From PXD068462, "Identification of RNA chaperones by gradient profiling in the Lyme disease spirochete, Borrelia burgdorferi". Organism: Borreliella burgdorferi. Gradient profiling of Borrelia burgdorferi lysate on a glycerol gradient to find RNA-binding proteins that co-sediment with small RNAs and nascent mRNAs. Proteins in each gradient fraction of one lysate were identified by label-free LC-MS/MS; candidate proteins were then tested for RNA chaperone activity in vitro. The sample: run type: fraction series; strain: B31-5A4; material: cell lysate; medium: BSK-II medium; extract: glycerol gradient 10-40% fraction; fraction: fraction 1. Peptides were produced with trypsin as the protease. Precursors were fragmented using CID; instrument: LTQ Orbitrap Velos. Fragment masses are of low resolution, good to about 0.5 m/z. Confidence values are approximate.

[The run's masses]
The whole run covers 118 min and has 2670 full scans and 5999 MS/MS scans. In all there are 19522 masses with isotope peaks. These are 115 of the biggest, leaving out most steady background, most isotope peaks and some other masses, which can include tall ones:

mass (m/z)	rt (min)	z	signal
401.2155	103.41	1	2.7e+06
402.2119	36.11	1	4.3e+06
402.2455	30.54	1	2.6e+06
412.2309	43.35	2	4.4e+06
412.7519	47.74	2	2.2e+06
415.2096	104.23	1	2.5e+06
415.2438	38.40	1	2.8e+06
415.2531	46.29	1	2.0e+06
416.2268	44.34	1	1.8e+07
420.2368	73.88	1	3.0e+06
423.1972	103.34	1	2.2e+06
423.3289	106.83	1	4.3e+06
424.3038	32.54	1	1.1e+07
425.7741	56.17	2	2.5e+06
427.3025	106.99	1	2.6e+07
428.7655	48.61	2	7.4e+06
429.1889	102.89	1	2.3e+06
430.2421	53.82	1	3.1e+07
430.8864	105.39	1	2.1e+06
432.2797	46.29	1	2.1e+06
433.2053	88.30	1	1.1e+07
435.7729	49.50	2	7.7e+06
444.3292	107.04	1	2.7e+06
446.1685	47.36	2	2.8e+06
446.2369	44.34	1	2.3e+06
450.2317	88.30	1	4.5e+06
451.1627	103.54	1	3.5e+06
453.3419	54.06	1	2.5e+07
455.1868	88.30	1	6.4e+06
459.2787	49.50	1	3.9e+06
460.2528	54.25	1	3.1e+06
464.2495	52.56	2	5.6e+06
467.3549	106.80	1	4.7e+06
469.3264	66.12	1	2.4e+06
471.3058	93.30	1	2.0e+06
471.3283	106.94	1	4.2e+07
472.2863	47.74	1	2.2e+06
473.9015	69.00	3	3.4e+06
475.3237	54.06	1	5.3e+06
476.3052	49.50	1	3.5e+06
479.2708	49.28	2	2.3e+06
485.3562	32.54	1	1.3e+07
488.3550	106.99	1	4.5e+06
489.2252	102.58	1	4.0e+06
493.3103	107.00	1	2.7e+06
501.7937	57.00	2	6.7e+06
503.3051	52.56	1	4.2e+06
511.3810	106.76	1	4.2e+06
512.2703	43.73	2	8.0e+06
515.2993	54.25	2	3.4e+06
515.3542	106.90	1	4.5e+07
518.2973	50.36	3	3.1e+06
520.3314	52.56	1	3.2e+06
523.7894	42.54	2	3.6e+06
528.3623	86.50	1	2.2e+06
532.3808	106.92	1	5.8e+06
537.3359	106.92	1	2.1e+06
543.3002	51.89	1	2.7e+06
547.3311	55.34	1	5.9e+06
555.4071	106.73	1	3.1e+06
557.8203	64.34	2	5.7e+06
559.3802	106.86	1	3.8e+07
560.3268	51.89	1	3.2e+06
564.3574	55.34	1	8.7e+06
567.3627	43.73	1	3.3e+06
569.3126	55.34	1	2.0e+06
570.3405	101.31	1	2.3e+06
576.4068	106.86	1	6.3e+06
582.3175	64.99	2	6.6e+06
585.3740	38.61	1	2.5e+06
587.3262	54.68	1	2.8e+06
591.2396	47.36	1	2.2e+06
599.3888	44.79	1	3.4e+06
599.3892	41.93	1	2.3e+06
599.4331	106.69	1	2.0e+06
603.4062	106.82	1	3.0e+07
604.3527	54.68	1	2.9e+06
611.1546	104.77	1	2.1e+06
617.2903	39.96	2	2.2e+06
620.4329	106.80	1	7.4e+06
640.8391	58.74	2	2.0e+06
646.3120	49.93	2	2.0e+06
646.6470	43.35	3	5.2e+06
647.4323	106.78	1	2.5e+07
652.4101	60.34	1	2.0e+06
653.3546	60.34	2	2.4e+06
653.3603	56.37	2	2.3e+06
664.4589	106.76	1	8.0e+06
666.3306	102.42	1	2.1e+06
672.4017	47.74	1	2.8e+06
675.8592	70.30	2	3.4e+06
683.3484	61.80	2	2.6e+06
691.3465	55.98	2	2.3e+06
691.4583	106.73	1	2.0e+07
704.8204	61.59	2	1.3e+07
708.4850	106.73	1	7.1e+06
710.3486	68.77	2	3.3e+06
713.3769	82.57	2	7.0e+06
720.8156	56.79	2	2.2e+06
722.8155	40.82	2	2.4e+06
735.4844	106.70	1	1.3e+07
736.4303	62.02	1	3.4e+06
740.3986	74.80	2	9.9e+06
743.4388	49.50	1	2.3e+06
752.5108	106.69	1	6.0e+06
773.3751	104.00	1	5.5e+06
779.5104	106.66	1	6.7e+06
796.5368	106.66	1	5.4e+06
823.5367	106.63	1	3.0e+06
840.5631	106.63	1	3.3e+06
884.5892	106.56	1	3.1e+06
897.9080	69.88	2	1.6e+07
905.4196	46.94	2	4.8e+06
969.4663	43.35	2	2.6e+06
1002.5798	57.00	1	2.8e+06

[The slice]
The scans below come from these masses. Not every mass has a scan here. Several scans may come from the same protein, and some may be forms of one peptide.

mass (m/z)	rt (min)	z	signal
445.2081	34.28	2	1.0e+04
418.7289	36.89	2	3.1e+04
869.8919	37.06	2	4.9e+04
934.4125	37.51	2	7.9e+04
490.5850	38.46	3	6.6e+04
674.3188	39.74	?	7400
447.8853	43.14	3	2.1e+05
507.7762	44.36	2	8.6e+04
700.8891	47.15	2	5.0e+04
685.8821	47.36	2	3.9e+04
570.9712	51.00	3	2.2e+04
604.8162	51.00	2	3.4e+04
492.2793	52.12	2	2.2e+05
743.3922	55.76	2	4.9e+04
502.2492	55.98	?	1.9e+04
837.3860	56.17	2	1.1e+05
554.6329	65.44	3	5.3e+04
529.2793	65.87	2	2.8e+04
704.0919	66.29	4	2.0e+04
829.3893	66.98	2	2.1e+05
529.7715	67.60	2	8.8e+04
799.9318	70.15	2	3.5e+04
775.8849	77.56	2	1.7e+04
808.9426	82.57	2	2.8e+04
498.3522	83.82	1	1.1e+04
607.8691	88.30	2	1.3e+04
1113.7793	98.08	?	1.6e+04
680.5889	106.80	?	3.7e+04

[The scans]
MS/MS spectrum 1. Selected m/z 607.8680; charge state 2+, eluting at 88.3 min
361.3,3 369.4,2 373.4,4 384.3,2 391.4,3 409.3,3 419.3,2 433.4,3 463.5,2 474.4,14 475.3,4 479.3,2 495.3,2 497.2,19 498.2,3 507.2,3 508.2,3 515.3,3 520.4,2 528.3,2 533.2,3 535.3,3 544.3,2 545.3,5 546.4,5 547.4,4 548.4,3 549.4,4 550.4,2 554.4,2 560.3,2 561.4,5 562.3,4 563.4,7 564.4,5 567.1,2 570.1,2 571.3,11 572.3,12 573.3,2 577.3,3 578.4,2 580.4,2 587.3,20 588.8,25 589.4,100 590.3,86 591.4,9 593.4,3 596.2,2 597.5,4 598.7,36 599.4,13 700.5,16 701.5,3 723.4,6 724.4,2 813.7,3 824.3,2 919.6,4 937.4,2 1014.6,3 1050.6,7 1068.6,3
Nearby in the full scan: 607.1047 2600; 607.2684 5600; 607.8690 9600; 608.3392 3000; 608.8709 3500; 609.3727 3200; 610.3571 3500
Marked peaks: 373.4 (y3) | 474.4 (y4) | 587.3 (y5) | 700.5 (y6) | 813.7 (y7) | 1014.6 (y9) | 515.3 (b5) | 384.3 (b4-H2O) | 497.2 (b5-H2O) | 723.4 (b7-H2O) | 1050.6 (b10-H2O) | 598.7 (p-H2O^2) | 475.3 (y4 M+1) | 701.5 (y6 M+1)
Assignment: EASNLLLTLIK, almost certain
Protein: Tetratricopeptide repeat domain protein (BbuZS7_0214, A0A0H3C305)

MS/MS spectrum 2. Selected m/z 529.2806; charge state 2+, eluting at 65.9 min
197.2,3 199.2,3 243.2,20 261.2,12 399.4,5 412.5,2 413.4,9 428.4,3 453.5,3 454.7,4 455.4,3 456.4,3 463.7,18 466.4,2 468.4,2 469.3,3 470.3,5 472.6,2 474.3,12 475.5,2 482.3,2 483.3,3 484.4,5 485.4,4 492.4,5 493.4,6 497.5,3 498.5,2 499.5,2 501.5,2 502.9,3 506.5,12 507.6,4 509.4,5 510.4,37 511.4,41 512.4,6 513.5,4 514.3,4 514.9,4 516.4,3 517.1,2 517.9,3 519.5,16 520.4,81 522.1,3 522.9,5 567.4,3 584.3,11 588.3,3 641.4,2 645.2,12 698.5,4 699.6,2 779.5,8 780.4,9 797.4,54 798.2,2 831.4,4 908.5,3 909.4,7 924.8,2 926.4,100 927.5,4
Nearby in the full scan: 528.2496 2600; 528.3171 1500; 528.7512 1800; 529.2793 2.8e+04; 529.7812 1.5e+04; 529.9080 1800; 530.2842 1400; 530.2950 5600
Marked peaks: 261.2 (y2) | 474.3 (y5) | 588.3 (y6) | 645.2 (y7) | 831.4 (y9) | 413.4 (b4) | 470.3 (b5) | 584.3 (b6) | 641.4 (b7) | 698.5 (b8) | 797.4 (b9) | 926.4 (b10) | 243.2 (y2-H2O) | 567.4 (b6-NH3) | 779.5 (b9-H2O) | 780.4 (b9-NH3) | 908.5 (b10-H2O) | 909.4 (b10-NH3) | 199.2 (a2) | 520.4 (p-H2O^2) | 475.5 (y5 M+1) | 798.2 (b9 M+1)
Assignment: ILGEGNGGVEL, almost certain
Protein: Flagellar protein FlbD (BB_0282, O51281)

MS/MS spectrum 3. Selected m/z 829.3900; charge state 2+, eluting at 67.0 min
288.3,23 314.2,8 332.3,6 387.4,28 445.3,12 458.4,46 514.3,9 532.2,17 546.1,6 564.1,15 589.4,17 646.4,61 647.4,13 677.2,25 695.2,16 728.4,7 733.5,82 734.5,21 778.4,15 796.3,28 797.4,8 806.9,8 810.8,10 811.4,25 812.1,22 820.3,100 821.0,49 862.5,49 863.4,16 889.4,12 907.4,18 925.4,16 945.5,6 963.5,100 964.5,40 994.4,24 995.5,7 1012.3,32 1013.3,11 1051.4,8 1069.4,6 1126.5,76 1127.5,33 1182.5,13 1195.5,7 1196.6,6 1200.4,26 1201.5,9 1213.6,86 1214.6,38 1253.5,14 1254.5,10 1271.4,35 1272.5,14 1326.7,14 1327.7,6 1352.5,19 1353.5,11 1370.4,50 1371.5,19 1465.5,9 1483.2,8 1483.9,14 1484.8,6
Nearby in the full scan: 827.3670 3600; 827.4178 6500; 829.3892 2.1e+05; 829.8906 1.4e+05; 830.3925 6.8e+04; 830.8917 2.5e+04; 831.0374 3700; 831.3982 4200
Marked peaks: 288.3 (y2) | 387.4 (y3) | 458.4 (y4) | 589.4 (y5) | 646.4 (y6) | 733.5 (y7) | 862.5 (y8) | 963.5 (y9) | 1126.5 (y10) | 564.1 (y10^2) | 1213.6 (y11) | 1326.7 (y12) | 728.4 (y13^2) | 332.3 (b3) | 445.3 (b4) | 532.2 (b5) | 695.2 (b6) | 796.3 (b7) | 925.4 (b8) | 1012.3 (b9) | 1069.4 (b10) | 1200.4 (b11) | 1271.4 (b12) | 1370.4 (b13) | 1483.9 (b14) | 945.5 (y9-H2O) | 1195.5 (y11-H2O) | 314.2 (b3-H2O) | 514.3 (b5-H2O) | 677.2 (b6-H2O) | 778.4 (b7-H2O) | 907.4 (b8-H2O) | 994.4 (b9-H2O) | 1051.4 (b10-H2O) | 1182.5 (b11-H2O) | 1253.5 (b12-H2O) | 1352.5 (b13-H2O) | 1465.5 (b14-H2O) | 820.3 (p-H2O^2) | 647.4 (y6 M+1) | 734.5 (y7 M+1) | 797.4 (b7 M+1) | 863.4 (y8 M+1) | 964.5 (y9 M+1) | 995.5 (b9-H2O M+1) | 1013.3 (b9 M+1) | 1127.5 (y10 M+1) | 1201.5 (b11 M+1) | 1214.6 (y11 M+1) | 1254.5 (b12-H2O M+1) | 1272.5 (b12 M+1) | 1327.7 (y12 M+1) | 1353.5 (b13-H2O M+1) | 1371.5 (b13 M+1) | 1484.8 (b14 M+1)
Assignment: DSELSYTESGMAVLR, almost certain
Protein: Single-stranded DNA-binding protein (ssb, O51141)

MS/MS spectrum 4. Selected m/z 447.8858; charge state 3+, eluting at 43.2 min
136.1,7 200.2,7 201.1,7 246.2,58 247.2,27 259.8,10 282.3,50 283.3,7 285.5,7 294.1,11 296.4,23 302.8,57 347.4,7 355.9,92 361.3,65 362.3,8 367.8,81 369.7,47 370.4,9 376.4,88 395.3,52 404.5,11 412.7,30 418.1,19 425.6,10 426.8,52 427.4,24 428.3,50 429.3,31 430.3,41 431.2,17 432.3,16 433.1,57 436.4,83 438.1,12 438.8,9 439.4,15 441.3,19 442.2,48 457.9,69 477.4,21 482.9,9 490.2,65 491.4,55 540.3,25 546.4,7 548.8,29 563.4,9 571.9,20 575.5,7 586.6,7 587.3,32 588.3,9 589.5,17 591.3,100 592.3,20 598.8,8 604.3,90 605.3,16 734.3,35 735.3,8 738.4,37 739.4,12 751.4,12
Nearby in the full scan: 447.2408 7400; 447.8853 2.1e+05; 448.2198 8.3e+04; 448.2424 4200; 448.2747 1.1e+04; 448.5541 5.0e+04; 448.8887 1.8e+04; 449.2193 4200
Marked peaks: 246.2 (y2) | 361.3 (y3) | 490.2 (y4) | 604.3 (y5) | 302.8 (y5^2) | 751.4 (y6) | 376.4 (y6^2) | 457.9 (y7^2) | 571.9 (y9^2) | 200.2 (b2) | 428.3 (b4) | 591.3 (b5) | 296.4 (b5^2) | 738.4 (b6) | 369.7 (b6^2) | 426.8 (b7^2) | 548.8 (b9^2) | 575.5 (b10-H2O^2) | 442.2 (p-H2O^3) | 136.1 (Y immonium) | 362.3 (y3 M+1) | 592.3 (b5 M+1) | 605.3 (y5 M+1) | 739.4 (b6 M+1)
Assignment: AKDIYFNEDAR, almost certain
Protein: Chaperonin GroEL (groEL, P0C923)

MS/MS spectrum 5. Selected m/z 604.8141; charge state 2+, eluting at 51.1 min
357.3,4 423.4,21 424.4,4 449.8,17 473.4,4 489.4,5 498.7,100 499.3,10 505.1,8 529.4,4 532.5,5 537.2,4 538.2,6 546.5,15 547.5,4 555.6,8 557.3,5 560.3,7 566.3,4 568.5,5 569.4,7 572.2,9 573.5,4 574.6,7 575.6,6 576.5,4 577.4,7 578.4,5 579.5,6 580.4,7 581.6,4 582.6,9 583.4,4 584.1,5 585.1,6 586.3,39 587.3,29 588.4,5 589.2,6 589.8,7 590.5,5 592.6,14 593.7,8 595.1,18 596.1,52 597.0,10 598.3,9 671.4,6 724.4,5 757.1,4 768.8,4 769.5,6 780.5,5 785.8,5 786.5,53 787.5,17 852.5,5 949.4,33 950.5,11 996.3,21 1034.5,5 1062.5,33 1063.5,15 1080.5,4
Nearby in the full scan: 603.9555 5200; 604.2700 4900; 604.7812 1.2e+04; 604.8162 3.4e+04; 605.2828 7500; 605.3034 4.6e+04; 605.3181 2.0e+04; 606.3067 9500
Marked peaks: 423.4 (y3) | 538.2 (y4) | 852.5 (y7) | 357.3 (b3) | 557.3 (b5) | 671.4 (b6) | 786.5 (b7) | 949.4 (b8) | 1062.5 (b9) | 769.5 (b7-NH3) | 596.1 (p-H2O^2) | 424.4 (y3 M+1) | 787.5 (b7 M+1) | 950.5 (b8 M+1) | 1063.5 (b9 M+1)
Assignment: RAESLNDYLK, almost certain
Protein: Single-stranded DNA-binding protein (ssb, O51141)

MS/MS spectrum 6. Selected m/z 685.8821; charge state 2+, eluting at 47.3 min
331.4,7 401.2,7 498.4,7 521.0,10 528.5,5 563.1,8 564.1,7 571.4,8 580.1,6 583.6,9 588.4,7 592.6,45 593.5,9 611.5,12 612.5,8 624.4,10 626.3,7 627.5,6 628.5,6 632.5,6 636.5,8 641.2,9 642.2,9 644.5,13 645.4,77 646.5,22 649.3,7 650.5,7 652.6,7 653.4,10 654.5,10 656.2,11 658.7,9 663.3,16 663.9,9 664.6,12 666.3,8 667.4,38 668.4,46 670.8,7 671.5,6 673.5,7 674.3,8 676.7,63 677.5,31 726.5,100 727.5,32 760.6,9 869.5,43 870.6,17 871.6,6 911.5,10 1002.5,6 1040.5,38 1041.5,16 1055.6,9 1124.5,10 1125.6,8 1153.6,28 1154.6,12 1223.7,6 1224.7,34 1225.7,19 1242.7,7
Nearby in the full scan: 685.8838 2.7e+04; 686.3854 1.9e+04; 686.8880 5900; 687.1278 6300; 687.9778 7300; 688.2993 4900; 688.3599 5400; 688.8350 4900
Marked peaks: 331.4 (y3) | 588.4 (y5) | 645.4 (y6) | 760.6 (y7) | 1002.5 (y9) | 636.5 (y11^2) | 498.4 (b4) | 611.5 (b5) | 726.5 (b6) | 911.5 (b8) | 1040.5 (b9) | 521.0 (b9^2) | 1153.6 (b10) | 1224.7 (b11) | 676.7 (p-H2O^2) | 646.5 (y6 M+1) | 727.5 (b6 M+1) | 1041.5 (b9 M+1) | 1154.6 (b10 M+1) | 1225.7 (b11 M+1)
Assignment: VLREIDGQELAK, almost certain
Protein: Flagellar motor switch protein FliG (fliG, P52610)

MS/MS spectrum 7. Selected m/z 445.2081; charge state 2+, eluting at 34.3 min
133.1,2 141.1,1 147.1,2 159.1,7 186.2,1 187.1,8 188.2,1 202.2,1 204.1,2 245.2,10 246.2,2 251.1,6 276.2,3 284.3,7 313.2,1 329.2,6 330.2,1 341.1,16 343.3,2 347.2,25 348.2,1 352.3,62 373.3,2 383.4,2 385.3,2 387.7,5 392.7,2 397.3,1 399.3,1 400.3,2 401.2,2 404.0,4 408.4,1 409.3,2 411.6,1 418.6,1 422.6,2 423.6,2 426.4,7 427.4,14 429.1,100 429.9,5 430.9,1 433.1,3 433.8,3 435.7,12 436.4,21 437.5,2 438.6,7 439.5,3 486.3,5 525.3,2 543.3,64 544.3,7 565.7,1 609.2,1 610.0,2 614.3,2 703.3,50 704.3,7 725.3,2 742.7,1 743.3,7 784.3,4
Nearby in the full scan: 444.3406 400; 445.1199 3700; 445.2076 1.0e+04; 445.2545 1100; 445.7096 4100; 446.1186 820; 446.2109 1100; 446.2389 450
Marked peaks: 276.2 (y2) | 486.3 (y4) | 404.0 (b3) | 614.3 (b5) | 436.4 (p-H2O^2)
Assignment: C[Carbamidomethyl]ENIPKE, less likely
Protein: protein-glutamate O-methyltransferase (BB_0414, O51375), if the peptide is right

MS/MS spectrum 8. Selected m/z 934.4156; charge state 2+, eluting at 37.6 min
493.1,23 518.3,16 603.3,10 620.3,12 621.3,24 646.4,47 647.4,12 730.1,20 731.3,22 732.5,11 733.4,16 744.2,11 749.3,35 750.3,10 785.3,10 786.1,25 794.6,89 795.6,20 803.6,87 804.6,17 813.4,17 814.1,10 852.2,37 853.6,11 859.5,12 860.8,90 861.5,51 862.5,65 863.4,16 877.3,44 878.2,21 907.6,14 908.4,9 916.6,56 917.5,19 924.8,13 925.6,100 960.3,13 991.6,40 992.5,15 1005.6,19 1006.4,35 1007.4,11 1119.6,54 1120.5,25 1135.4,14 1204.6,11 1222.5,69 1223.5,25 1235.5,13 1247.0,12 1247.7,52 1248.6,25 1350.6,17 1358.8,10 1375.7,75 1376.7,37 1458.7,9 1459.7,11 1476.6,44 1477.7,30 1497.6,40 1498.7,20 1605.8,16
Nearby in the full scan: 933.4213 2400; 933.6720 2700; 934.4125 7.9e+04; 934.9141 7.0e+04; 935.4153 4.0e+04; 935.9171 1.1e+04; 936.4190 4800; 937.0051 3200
Marked peaks: 493.1 (y4) | 621.3 (y5) | 749.3 (y6) | 877.3 (y7) | 1006.4 (y8) | 1135.4 (y9) | 1222.5 (y10) | 1350.6 (y11) | 1497.6 (y12) | 813.4 (y13^2) | 518.3 (b4) | 646.4 (b5) | 733.4 (b6) | 862.5 (b7) | 991.6 (b8) | 1119.6 (b9) | 1247.7 (b10) | 1375.7 (b11) | 1476.6 (b12) | 1605.8 (b13) | 803.6 (b13^2) | 731.3 (y6-H2O) | 1458.7 (b12-H2O) | 1459.7 (b12-NH3) | 925.6 (p-H2O^2) | 647.4 (b5 M+1) | 750.3 (y6 M+1) | 863.4 (b7 M+1) | 878.2 (y7 M+1) | 992.5 (b8 M+1) | 1007.4 (y8 M+1) | 1120.5 (b9 M+1) | 1223.5 (y10 M+1) | 1248.6 (b10 M+1) | 1376.7 (b11 M+1) | 1477.7 (b12 M+1) | 1498.7 (y12 M+1)
Assignment: IEKFQSEEQQQTEDE, almost certain
Protein: Beta-casein (CSN2, P02666, Bos taurus), a common contaminant

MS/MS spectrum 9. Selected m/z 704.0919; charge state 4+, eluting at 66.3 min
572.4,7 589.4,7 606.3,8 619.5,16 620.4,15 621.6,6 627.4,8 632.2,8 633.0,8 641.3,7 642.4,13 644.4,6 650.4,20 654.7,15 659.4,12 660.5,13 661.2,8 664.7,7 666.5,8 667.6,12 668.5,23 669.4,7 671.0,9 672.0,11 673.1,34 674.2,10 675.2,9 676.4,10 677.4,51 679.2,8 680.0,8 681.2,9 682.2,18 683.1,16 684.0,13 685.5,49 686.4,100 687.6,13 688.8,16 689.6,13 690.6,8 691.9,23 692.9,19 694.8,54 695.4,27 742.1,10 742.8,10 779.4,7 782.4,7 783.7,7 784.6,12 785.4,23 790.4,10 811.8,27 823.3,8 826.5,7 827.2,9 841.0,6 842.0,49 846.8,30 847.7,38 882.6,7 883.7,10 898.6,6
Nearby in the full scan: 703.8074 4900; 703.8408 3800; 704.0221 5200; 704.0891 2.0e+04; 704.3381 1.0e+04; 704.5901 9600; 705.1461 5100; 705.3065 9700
Marked peaks: no ion series assigned
Assignment: no reliable match

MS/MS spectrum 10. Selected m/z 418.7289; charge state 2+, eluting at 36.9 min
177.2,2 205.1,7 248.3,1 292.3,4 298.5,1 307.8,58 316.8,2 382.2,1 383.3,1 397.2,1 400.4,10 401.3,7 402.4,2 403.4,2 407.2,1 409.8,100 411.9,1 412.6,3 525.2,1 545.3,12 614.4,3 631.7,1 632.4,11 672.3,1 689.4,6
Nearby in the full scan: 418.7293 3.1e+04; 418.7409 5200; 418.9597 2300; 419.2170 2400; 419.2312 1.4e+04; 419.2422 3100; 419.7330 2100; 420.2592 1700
Marked peaks: 545.3 (y5) | 632.4 (y6) | 316.8 (y6^2) | 689.4 (y7) | 205.1 (b2) | 292.3 (b3) | 614.4 (y6-H2O) | 307.8 (y6-H2O^2) | 409.8 (p-H2O^2)
Assignment: FGSPTVTK, more likely than not
Protein: Chaperonin GroEL (groEL, P0C923), if the peptide is right

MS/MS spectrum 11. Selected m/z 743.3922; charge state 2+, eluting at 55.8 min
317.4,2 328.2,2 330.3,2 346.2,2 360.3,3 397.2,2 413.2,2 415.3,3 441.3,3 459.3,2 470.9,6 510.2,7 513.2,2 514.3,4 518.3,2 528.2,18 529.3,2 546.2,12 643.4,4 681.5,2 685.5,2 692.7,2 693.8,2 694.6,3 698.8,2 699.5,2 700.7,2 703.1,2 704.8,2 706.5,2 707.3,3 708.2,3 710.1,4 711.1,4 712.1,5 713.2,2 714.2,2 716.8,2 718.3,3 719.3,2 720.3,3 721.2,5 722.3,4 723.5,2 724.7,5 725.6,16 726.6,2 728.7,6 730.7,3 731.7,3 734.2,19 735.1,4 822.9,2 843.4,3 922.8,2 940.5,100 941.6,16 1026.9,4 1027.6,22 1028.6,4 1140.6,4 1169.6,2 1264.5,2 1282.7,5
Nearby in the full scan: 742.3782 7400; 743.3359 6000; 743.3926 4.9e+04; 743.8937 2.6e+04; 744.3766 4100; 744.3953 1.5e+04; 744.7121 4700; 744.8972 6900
Marked peaks: 843.4 (y8) | 940.5 (y9) | 470.9 (y9^2) | 1027.6 (y10) | 546.2 (b5) | 643.4 (b6) | 1169.6 (b11) | 1282.7 (b12) | 328.2 (b3-H2O) | 441.3 (b4-H2O) | 528.2 (b5-H2O) | 734.2 (p-H2O^2) | 941.6 (y9 M+1)
Assignment: ESELSPPSQTIIGK, highly likely
Protein: Tetratricopeptide repeat domain protein (BbuZS7_0214, A0A0H3C305)

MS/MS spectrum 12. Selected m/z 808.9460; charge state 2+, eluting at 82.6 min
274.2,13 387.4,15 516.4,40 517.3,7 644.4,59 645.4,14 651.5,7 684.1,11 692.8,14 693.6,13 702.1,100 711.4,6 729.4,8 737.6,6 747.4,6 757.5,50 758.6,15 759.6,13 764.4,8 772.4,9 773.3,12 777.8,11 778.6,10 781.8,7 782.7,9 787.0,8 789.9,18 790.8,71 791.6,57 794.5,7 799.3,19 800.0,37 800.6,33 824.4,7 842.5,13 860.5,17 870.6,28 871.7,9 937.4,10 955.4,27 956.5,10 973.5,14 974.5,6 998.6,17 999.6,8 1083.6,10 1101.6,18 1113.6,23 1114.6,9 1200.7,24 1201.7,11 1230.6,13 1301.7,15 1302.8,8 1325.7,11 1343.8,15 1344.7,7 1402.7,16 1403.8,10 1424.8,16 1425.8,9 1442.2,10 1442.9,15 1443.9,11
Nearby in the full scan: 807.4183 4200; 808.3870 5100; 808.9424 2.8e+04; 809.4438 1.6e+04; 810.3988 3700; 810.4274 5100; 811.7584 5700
Marked peaks: 274.2 (y2) | 387.4 (y3) | 516.4 (y4) | 644.4 (y5) | 757.5 (y6) | 870.6 (y7) | 998.6 (y8) | 1113.6 (y9) | 1200.7 (y10) | 1301.7 (y11) | 651.5 (y11^2) | 1402.7 (y12) | 702.1 (y12^2) | 747.4 (b7) | 860.5 (b8) | 973.5 (b9) | 1101.6 (b10) | 1230.6 (b11) | 1343.8 (b12) | 1442.9 (b13) | 729.4 (b7-H2O) | 842.5 (b8-H2O) | 1083.6 (b10-H2O) | 1325.7 (b12-H2O) | 1424.8 (b13-H2O) | 800.0 (p-H2O^2) | 517.3 (y4 M+1) | 645.4 (y5 M+1) | 758.6 (y6 M+1) | 871.7 (y7 M+1) | 974.5 (b9 M+1) | 999.6 (y8 M+1) | 1114.6 (y9 M+1) | 1201.7 (y10 M+1) | 1302.8 (y11 M+1) | 1344.7 (b12 M+1) | 1403.8 (y12 M+1) | 1443.9 (b13 M+1)
Assignment: TITTSDQLLQELVR, almost certain
Protein: Flagellar hook protein FlgE (flgE, Q44767)

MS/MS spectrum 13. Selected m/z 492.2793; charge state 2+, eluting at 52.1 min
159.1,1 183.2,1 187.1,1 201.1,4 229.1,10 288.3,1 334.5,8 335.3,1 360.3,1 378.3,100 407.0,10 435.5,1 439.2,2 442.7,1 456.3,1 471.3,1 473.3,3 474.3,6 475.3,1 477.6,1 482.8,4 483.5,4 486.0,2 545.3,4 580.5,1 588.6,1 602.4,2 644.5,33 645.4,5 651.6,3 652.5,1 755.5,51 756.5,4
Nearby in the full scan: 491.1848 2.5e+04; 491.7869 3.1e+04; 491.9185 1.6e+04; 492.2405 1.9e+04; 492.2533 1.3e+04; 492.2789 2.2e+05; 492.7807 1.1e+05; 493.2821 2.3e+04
Marked peaks: no ion series assigned
Assignment: no confident match

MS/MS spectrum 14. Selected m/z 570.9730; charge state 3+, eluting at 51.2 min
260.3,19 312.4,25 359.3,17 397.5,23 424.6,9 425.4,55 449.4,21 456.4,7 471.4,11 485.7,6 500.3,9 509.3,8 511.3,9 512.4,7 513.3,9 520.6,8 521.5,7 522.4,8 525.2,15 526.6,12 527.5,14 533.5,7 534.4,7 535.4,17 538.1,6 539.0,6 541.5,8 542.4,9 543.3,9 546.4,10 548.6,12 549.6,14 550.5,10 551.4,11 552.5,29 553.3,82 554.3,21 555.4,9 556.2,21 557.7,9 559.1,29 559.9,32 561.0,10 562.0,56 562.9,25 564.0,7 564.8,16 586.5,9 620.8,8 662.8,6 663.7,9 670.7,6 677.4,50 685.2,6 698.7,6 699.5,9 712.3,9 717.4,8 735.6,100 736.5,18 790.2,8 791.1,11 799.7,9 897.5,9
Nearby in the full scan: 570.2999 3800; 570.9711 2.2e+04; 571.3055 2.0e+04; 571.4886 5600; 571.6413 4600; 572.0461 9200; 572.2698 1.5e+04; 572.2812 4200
Marked peaks: 471.4 (y4) | 699.5 (y6) | 500.3 (y9^2) | 735.6 (y14^2) | 799.7 (y15^2) | 533.5 (y15^3) | 712.3 (b7) | 897.5 (b9) | 449.4 (b9^2) | 620.8 (b12^2) | 677.4 (b13^2) | 522.4 (b5-H2O) | 586.5 (y11^2 or y5)
Assignment: LQGQLGDGKDIDIPNK, more likely than not
Protein: Fructose-bisphosphate aldolase (fba, O51401), if the peptide is right

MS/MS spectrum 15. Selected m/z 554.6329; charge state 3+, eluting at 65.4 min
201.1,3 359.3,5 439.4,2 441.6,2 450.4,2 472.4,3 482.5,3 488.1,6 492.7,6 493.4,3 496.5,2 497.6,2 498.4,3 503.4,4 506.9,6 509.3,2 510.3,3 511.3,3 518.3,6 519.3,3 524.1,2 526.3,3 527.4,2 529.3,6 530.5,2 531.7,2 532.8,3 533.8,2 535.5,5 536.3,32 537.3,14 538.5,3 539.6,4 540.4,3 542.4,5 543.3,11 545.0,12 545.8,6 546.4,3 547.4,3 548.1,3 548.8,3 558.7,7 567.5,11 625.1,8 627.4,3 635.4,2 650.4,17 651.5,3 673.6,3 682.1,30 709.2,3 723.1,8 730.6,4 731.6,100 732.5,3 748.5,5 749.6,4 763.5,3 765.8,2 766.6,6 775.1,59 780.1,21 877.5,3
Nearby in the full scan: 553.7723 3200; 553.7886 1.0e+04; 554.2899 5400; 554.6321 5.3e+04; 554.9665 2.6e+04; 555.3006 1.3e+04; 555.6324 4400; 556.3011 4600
Marked peaks: 650.4 (y5) | 763.5 (y6) | 877.5 (y7) | 567.5 (y9^2) | 682.1 (y11^2) | 731.6 (y12^2) | 775.1 (y13^2) | 201.1 (b2) | 529.3 (b5) | 530.5 (b5 M+1) | 651.5 (y5 M+1)
Assignment: LSVNDQKNLFNLEK, almost certain
Protein: Tetratricopeptide repeat domain protein (BbuZS7_0214, A0A0H3C305)

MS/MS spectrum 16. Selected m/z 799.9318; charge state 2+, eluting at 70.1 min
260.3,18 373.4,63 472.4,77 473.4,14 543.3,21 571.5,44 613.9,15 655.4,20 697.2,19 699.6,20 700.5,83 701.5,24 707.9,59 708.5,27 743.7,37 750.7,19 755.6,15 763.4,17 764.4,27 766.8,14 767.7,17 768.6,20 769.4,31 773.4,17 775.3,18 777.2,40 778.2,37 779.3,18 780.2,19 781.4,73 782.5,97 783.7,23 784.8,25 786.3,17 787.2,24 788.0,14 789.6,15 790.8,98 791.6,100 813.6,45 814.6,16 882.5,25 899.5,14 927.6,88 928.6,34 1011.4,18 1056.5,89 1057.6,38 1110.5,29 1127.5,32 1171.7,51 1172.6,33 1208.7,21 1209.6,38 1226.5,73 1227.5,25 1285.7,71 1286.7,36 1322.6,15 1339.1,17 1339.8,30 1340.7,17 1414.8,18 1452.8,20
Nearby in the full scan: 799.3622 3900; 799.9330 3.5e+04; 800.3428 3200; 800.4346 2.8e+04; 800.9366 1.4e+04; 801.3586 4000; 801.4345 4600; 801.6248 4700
Marked peaks: 260.3 (y2) | 373.4 (y3) | 472.4 (y4) | 571.5 (y5) | 700.5 (y6) | 813.6 (y7) | 927.6 (y8) | 1056.5 (y9) | 1171.7 (y10) | 1285.7 (y11) | 1414.8 (y12) | 707.9 (y12^2) | 743.7 (y13^2) | 543.3 (b5) | 786.3 (b7) | 899.5 (b8) | 1127.5 (b10) | 1226.5 (b11) | 1339.8 (b12) | 1452.8 (b13) | 655.4 (b6-NH3) | 882.5 (b8-NH3) | 1011.4 (b9-NH3) | 1110.5 (b10-NH3) | 1208.7 (b11-H2O) | 1209.6 (b11-NH3) | 1322.6 (b12-NH3) | 790.8 (p-H2O^2) | 473.4 (y4 M+1) | 701.5 (y6 M+1) | 814.6 (y7 M+1) | 928.6 (y8 M+1) | 1057.6 (y9 M+1) | 1172.6 (y10 M+1) | 1227.5 (b11 M+1) | 1286.7 (y11 M+1) | 1340.7 (b12 M+1)
Assignment: LAENDENLEVVIIK, almost certain
Protein: Large ribosomal subunit protein bL25 (rplY, O51727)

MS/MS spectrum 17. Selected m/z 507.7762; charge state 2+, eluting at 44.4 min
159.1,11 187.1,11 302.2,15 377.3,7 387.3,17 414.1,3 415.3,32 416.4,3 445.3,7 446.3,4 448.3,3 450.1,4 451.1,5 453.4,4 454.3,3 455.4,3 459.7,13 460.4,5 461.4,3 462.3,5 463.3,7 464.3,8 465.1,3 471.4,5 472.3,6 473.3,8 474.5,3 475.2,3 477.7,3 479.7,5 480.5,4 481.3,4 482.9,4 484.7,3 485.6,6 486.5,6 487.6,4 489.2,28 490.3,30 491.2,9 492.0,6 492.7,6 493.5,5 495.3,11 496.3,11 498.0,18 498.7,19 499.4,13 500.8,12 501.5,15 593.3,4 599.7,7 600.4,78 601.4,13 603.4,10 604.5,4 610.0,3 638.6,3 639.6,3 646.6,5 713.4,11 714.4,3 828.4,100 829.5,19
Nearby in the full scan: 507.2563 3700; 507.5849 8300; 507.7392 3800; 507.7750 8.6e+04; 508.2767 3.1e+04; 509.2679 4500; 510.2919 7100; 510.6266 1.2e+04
Marked peaks: 600.4 (y5) | 713.4 (y6) | 828.4 (y7) | 187.1 (b2) | 302.2 (b3) | 415.3 (b4) | 593.3 (b6-H2O) | 159.1 (a2) | 498.7 (p-H2O^2) | 416.4 (b4 M+1) | 601.4 (y5 M+1) | 714.4 (y6 M+1) | 829.5 (y7 M+1)
Assignment: SVDIPVQEK, highly likely
Protein: Flagellar motor switch protein FliG (fliG, P52610)

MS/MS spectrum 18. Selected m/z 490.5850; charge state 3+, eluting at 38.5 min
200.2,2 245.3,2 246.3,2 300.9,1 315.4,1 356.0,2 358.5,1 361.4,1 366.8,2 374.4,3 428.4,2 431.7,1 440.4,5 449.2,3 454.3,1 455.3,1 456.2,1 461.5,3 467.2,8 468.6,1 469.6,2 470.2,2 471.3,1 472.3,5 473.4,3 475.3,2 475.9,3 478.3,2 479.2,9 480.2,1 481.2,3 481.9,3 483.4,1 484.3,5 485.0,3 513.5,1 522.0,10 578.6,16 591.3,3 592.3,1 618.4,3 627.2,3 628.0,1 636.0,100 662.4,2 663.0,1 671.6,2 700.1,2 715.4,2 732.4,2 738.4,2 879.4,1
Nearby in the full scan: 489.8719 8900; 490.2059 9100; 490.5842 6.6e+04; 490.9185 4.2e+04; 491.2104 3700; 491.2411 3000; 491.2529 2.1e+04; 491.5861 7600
Against scan 4, the neutral mass is about 128.10 Da heavier. Recurring here: that scan's b2, b4, b5 and b6. Shifted by that mass, divided by the ion's charge: that scan's y4 to 618.4 (y5 here), y5 to 732.4 (y6 here), y6^2 to 440.4 (y7^2 here), y7^2 to 522.0 (y8^2 here), y9^2 to 636.0 (y10^2 here).
Marked peaks: 618.4 (y5) | 732.4 (y6) | 440.4 (y7^2) | 522.0 (y8^2) | 578.6 (y9^2) | 636.0 (y10^2) | 700.1 (y11^2) | 200.2 (b2) | 428.4 (b4) | 591.3 (b5) | 738.4 (b6) | 472.3 (y4-NH3) | 592.3 (b5 M+1)
Assignment: AKDIYFNEDARK, almost certain
Protein: Chaperonin GroEL (groEL, P0C923)

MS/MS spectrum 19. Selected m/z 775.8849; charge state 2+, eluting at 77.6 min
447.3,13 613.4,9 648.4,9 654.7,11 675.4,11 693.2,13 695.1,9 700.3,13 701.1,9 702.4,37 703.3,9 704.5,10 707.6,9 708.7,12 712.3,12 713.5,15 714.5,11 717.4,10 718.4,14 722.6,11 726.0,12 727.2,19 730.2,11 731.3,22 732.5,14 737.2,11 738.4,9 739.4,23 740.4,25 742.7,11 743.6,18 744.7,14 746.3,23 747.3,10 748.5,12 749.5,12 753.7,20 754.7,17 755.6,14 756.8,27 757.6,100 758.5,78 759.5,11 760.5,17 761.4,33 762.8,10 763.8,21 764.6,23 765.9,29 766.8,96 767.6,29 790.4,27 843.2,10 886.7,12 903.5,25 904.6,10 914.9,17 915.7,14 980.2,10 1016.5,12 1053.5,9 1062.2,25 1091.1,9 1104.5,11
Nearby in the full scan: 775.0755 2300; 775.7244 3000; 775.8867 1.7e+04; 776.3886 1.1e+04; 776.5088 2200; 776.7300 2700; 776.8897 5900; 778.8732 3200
Marked peaks: 447.3 (y4) | 675.4 (y6) | 790.4 (y7) | 903.5 (y8) | 1016.5 (y9) | 648.4 (b5) | 761.4 (b6) | 1104.5 (b9) | 702.4 (y12-H2O^2) | 766.8 (p-H2O^2) | 904.6 (y8 M+1)
Assignment: ELYEILDDINTGR, almost certain
Protein: Tetratricopeptide repeat domain protein (BbuZS7_0214, A0A0H3C305)

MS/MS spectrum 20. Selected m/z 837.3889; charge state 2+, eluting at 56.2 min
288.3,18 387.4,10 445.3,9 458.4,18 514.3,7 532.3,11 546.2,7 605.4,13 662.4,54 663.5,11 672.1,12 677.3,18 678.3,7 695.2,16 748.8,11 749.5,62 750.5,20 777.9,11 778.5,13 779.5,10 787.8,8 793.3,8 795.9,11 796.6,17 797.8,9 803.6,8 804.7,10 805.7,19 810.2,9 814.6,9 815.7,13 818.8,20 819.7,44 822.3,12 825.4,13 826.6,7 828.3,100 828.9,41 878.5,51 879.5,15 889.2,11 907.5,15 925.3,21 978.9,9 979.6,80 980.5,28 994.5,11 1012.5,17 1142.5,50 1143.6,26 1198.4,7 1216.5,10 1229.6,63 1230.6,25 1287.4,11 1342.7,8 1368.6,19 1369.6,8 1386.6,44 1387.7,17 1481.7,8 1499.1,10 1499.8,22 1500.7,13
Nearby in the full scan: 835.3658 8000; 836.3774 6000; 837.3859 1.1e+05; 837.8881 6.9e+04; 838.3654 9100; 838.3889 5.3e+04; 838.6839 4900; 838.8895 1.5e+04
Relative to scan 3, the neutral mass is about 16.00 Da heavier. The peaks in common include that scan's b4, b5, b6, b8, b9, y2, y3 and y4. Moved by the same mass: scan 3's b11 to 1216.5, b12 to 1287.4, b13 to 1386.6, b14 to 1499.8, y5 to 605.4.
Marked peaks: 288.3 (y2) | 387.4 (y3) | 458.4 (y4) | 605.4 (y5) | 662.4 (y6) | 749.5 (y7) | 878.5 (y8) | 979.6 (y9) | 1142.5 (y10) | 1229.6 (y11) | 1342.7 (y12) | 672.1 (y12^2) | 445.3 (b4) | 532.3 (b5) | 695.2 (b6) | 925.3 (b8) | 1012.5 (b9) | 1216.5 (b11) | 1287.4 (b12) | 1386.6 (b13) | 1499.8 (b14) | 514.3 (b5-H2O) | 677.3 (b6-H2O) | 907.5 (b8-H2O) | 994.5 (b9-H2O) | 1198.4 (b11-H2O) | 1368.6 (b13-H2O) | 1481.7 (b14-H2O) | 828.3 (p-H2O^2) | 663.5 (y6 M+1) | 750.5 (y7 M+1) | 879.5 (y8 M+1) | 980.5 (y9 M+1) | 1143.6 (y10 M+1) | 1230.6 (y11 M+1) | 1387.7 (b13 M+1) | 1500.7 (b14 M+1)
Assignment: DSELSYTESGM[Oxidation]AVLR, almost certain
Protein: Single-stranded DNA-binding protein (ssb, O51141)

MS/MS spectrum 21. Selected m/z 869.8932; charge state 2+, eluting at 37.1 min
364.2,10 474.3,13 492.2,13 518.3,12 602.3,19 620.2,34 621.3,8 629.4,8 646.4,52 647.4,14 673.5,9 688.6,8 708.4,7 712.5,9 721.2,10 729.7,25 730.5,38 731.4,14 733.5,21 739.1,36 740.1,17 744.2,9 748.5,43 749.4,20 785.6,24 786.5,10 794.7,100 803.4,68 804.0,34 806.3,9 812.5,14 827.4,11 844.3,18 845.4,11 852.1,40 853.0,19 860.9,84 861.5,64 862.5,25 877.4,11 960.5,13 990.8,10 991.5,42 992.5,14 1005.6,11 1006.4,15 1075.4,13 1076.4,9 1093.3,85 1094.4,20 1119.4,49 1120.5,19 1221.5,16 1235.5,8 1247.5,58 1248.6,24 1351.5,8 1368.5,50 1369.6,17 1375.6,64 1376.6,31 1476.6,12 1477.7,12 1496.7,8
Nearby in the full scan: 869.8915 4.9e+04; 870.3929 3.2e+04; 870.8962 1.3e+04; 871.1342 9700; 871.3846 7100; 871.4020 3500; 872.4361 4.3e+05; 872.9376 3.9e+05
Relative to scan 8, this peptide measures about 129.04 Da lighter. The peaks in common include scan 8's b5, b6, b8, b9, b10, b11, b12 and b13^2. Shifted by that mass: scan 8's y4 to 364.2 (y3 here), y5 to 492.2 (y4 here), y6 to 620.2 (y5 here), y7 to 748.5 (y6 here), y8 to 877.4 (y7 here).
Marked peaks: 364.2 (y3) | 492.2 (y4) | 620.2 (y5) | 748.5 (y6) | 877.4 (y7) | 1006.4 (y8) | 1093.3 (y9) | 1221.5 (y10) | 1368.5 (y11) | 1496.7 (y12) | 518.3 (b4) | 646.4 (b5) | 733.5 (b6) | 991.5 (b8) | 1119.4 (b9) | 1247.5 (b10) | 1375.6 (b11) | 688.6 (b11^2) | 1476.6 (b12) | 739.1 (b12^2) | 803.4 (b13^2) | 474.3 (y4-H2O) | 1075.4 (y9-H2O) | 1351.5 (y11-NH3) | 629.4 (b5-NH3) | 844.3 (b7-H2O) | 860.9 (p-H2O^2) | 621.3 (y5 M+1) | 647.4 (b5 M+1) | 749.4 (y6 M+1) | 992.5 (b8 M+1) | 1076.4 (y9-H2O M+1) | 1094.4 (y9 M+1) | 1120.5 (b9 M+1) | 1248.6 (b10 M+1) | 1369.6 (y11 M+1) | 1376.6 (b11 M+1) | 1477.7 (b12 M+1)
Assignment: IEKFQSEEQQQTED, almost certain
Protein: Beta-casein (CSN2, P02666, Bos taurus), a common contaminant

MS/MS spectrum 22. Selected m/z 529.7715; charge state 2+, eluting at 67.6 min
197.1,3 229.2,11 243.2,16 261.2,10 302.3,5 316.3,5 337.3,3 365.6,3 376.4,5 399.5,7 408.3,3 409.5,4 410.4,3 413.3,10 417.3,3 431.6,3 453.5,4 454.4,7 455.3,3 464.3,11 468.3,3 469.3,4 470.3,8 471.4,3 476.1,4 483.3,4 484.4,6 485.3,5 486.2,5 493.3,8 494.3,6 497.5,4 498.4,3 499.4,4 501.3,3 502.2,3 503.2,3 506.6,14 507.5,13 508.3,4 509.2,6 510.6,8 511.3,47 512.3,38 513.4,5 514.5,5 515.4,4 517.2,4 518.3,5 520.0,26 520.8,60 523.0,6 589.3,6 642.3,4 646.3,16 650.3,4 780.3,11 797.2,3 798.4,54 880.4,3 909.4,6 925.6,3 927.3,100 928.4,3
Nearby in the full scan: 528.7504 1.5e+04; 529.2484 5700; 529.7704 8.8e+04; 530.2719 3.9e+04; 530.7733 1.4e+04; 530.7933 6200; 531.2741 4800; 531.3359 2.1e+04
Relative to scan 2, this peptide measures about 0.98 Da heavier. The peaks in common include that scan's b4, b5 and y2.
Marked peaks: 261.2 (y2) | 417.3 (y4) | 589.3 (y6) | 646.3 (y7) | 413.3 (b4) | 470.3 (b5) | 642.3 (b7) | 798.4 (b9) | 927.3 (b10) | 243.2 (y2-H2O) | 780.3 (b9-H2O) | 909.4 (b10-H2O) | 520.8 (p-H2O^2) | 471.4 (b5 M+1)
Assignment: ILGEGN[Deamidated]GGVEL, highly likely
Protein: Flagellar protein FlbD (BB_0282, O51281)

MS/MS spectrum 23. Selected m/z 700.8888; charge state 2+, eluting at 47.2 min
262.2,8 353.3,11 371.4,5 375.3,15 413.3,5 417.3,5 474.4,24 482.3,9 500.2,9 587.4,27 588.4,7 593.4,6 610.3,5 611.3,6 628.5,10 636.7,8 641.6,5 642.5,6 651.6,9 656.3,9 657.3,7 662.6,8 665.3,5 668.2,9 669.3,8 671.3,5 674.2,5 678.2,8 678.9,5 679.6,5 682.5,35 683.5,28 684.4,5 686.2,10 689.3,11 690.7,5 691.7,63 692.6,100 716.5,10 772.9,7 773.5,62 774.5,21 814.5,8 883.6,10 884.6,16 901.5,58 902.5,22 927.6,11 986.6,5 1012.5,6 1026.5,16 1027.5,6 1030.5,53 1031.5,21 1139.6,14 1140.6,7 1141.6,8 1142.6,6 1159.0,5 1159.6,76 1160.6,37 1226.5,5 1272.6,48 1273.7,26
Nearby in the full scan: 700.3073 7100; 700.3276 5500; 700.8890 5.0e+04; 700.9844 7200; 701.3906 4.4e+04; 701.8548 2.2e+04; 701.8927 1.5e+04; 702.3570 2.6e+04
Marked peaks: 262.2 (y2) | 375.3 (y3) | 474.4 (y4) | 587.4 (y5) | 716.5 (y6) | 773.5 (y7) | 901.5 (y8) | 1030.5 (y9) | 1159.6 (y10) | 1272.6 (y11) | 371.4 (b3) | 500.2 (b4) | 628.5 (b5) | 814.5 (b7) | 927.6 (b8) | 1026.5 (b9) | 1139.6 (b10) | 1226.5 (b11) | 883.6 (y8-H2O) | 884.6 (y8-NH3) | 1012.5 (y9-H2O) | 1141.6 (y10-H2O) | 353.3 (b3-H2O) | 482.3 (b4-H2O) | 610.3 (b5-H2O) | 611.3 (b5-NH3) | 668.2 (b6-NH3) | 691.7 (p-H2O^2) | 588.4 (y5 M+1) | 774.5 (y7 M+1) | 902.5 (y8 M+1) | 1027.5 (b9 M+1) | 1031.5 (y9 M+1) | 1140.6 (b10 M+1) | 1160.6 (y10 M+1) | 1273.7 (y11 M+1)
Assignment: KLEEQGEIVISR, almost certain
Protein: Flagellar motor switch protein FliG (fliG, P52610)

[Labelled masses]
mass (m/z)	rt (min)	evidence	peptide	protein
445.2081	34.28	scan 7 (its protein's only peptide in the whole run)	C[Carbamidomethyl]ENIPKE (only a guess)	protein-glutamate O-methyltransferase (O51375), if the peptide is right (rests on one peptide)
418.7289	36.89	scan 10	FGSPTVTK (uncertain)	groEL, if the peptide is right
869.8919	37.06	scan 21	IEKFQSEEQQQTED	CSN2 of Bos taurus, a contaminant
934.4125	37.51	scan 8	IEKFQSEEQQQTEDE	CSN2 of Bos taurus, a contaminant
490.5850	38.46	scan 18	AKDIYFNEDARK	groEL
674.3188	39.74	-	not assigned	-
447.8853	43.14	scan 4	AKDIYFNEDAR	groEL
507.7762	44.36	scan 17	SVDIPVQEK	fliG
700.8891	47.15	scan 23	KLEEQGEIVISR	fliG
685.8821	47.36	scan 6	VLREIDGQELAK	fliG
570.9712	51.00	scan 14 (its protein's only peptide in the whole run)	LQGQLGDGKDIDIPNK (uncertain)	fba, if the peptide is right (rests on one peptide)
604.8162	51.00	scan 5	RAESLNDYLK	ssb
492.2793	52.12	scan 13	not assigned	-
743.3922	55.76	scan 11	ESELSPPSQTIIGK	Tetratricopeptide repeat domain protein (A0A0H3C305)
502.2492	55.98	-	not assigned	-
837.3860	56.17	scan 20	DSELSYTESGM[Oxidation]AVLR	ssb
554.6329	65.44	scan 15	LSVNDQKNLFNLEK	Tetratricopeptide repeat domain protein (A0A0H3C305)
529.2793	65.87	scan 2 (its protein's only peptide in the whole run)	ILGEGNGGVEL	Flagellar protein FlbD (O51281) (rests on one peptide)
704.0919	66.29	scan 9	not assigned	-
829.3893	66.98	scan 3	DSELSYTESGMAVLR	ssb
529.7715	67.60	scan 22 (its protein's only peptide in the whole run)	ILGEGN[Deamidated]GGVEL	Flagellar protein FlbD (O51281) (rests on one peptide)
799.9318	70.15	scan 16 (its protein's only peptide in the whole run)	LAENDENLEVVIIK	rplY (rests on one peptide)
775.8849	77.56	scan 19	ELYEILDDINTGR	Tetratricopeptide repeat domain protein (A0A0H3C305)
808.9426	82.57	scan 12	TITTSDQLLQELVR	flgE
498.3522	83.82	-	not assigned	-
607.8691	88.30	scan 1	EASNLLLTLIK	Tetratricopeptide repeat domain protein (A0A0H3C305)
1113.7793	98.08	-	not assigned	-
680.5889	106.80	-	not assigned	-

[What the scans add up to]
- Scans 1, 11, 15 and 19: 4 peptides of Tetratricopeptide repeat domain protein (BbuZS7_0214, A0A0H3C305). These scans cover residues 186-199, 266-279, 291-303 and 337-347 of its 1004 residues.
- Scans 3, 5 and 20: 2 peptides of Single-stranded DNA-binding protein (ssb, O51141). These scans cover residues 16-30 and 60-69 of its 149 residues.
- Scans 4 and 18: 2 peptides of Chaperonin GroEL (groEL, P0C923). These scans cover residues 2-13 of its 545 residues. Scan 10 may belong here too.
- Scans 6, 17 and 23: 3 peptides of Flagellar motor switch protein FliG (fliG, P52610). These scans cover residues 261-272, 276-284 and 325-336 of its 344 residues.
- Scans 8 and 21: 2 peptides of Beta-casein (CSN2, P02666, Bos taurus), a common contaminant. These scans cover residues 45-59 of its 224 residues.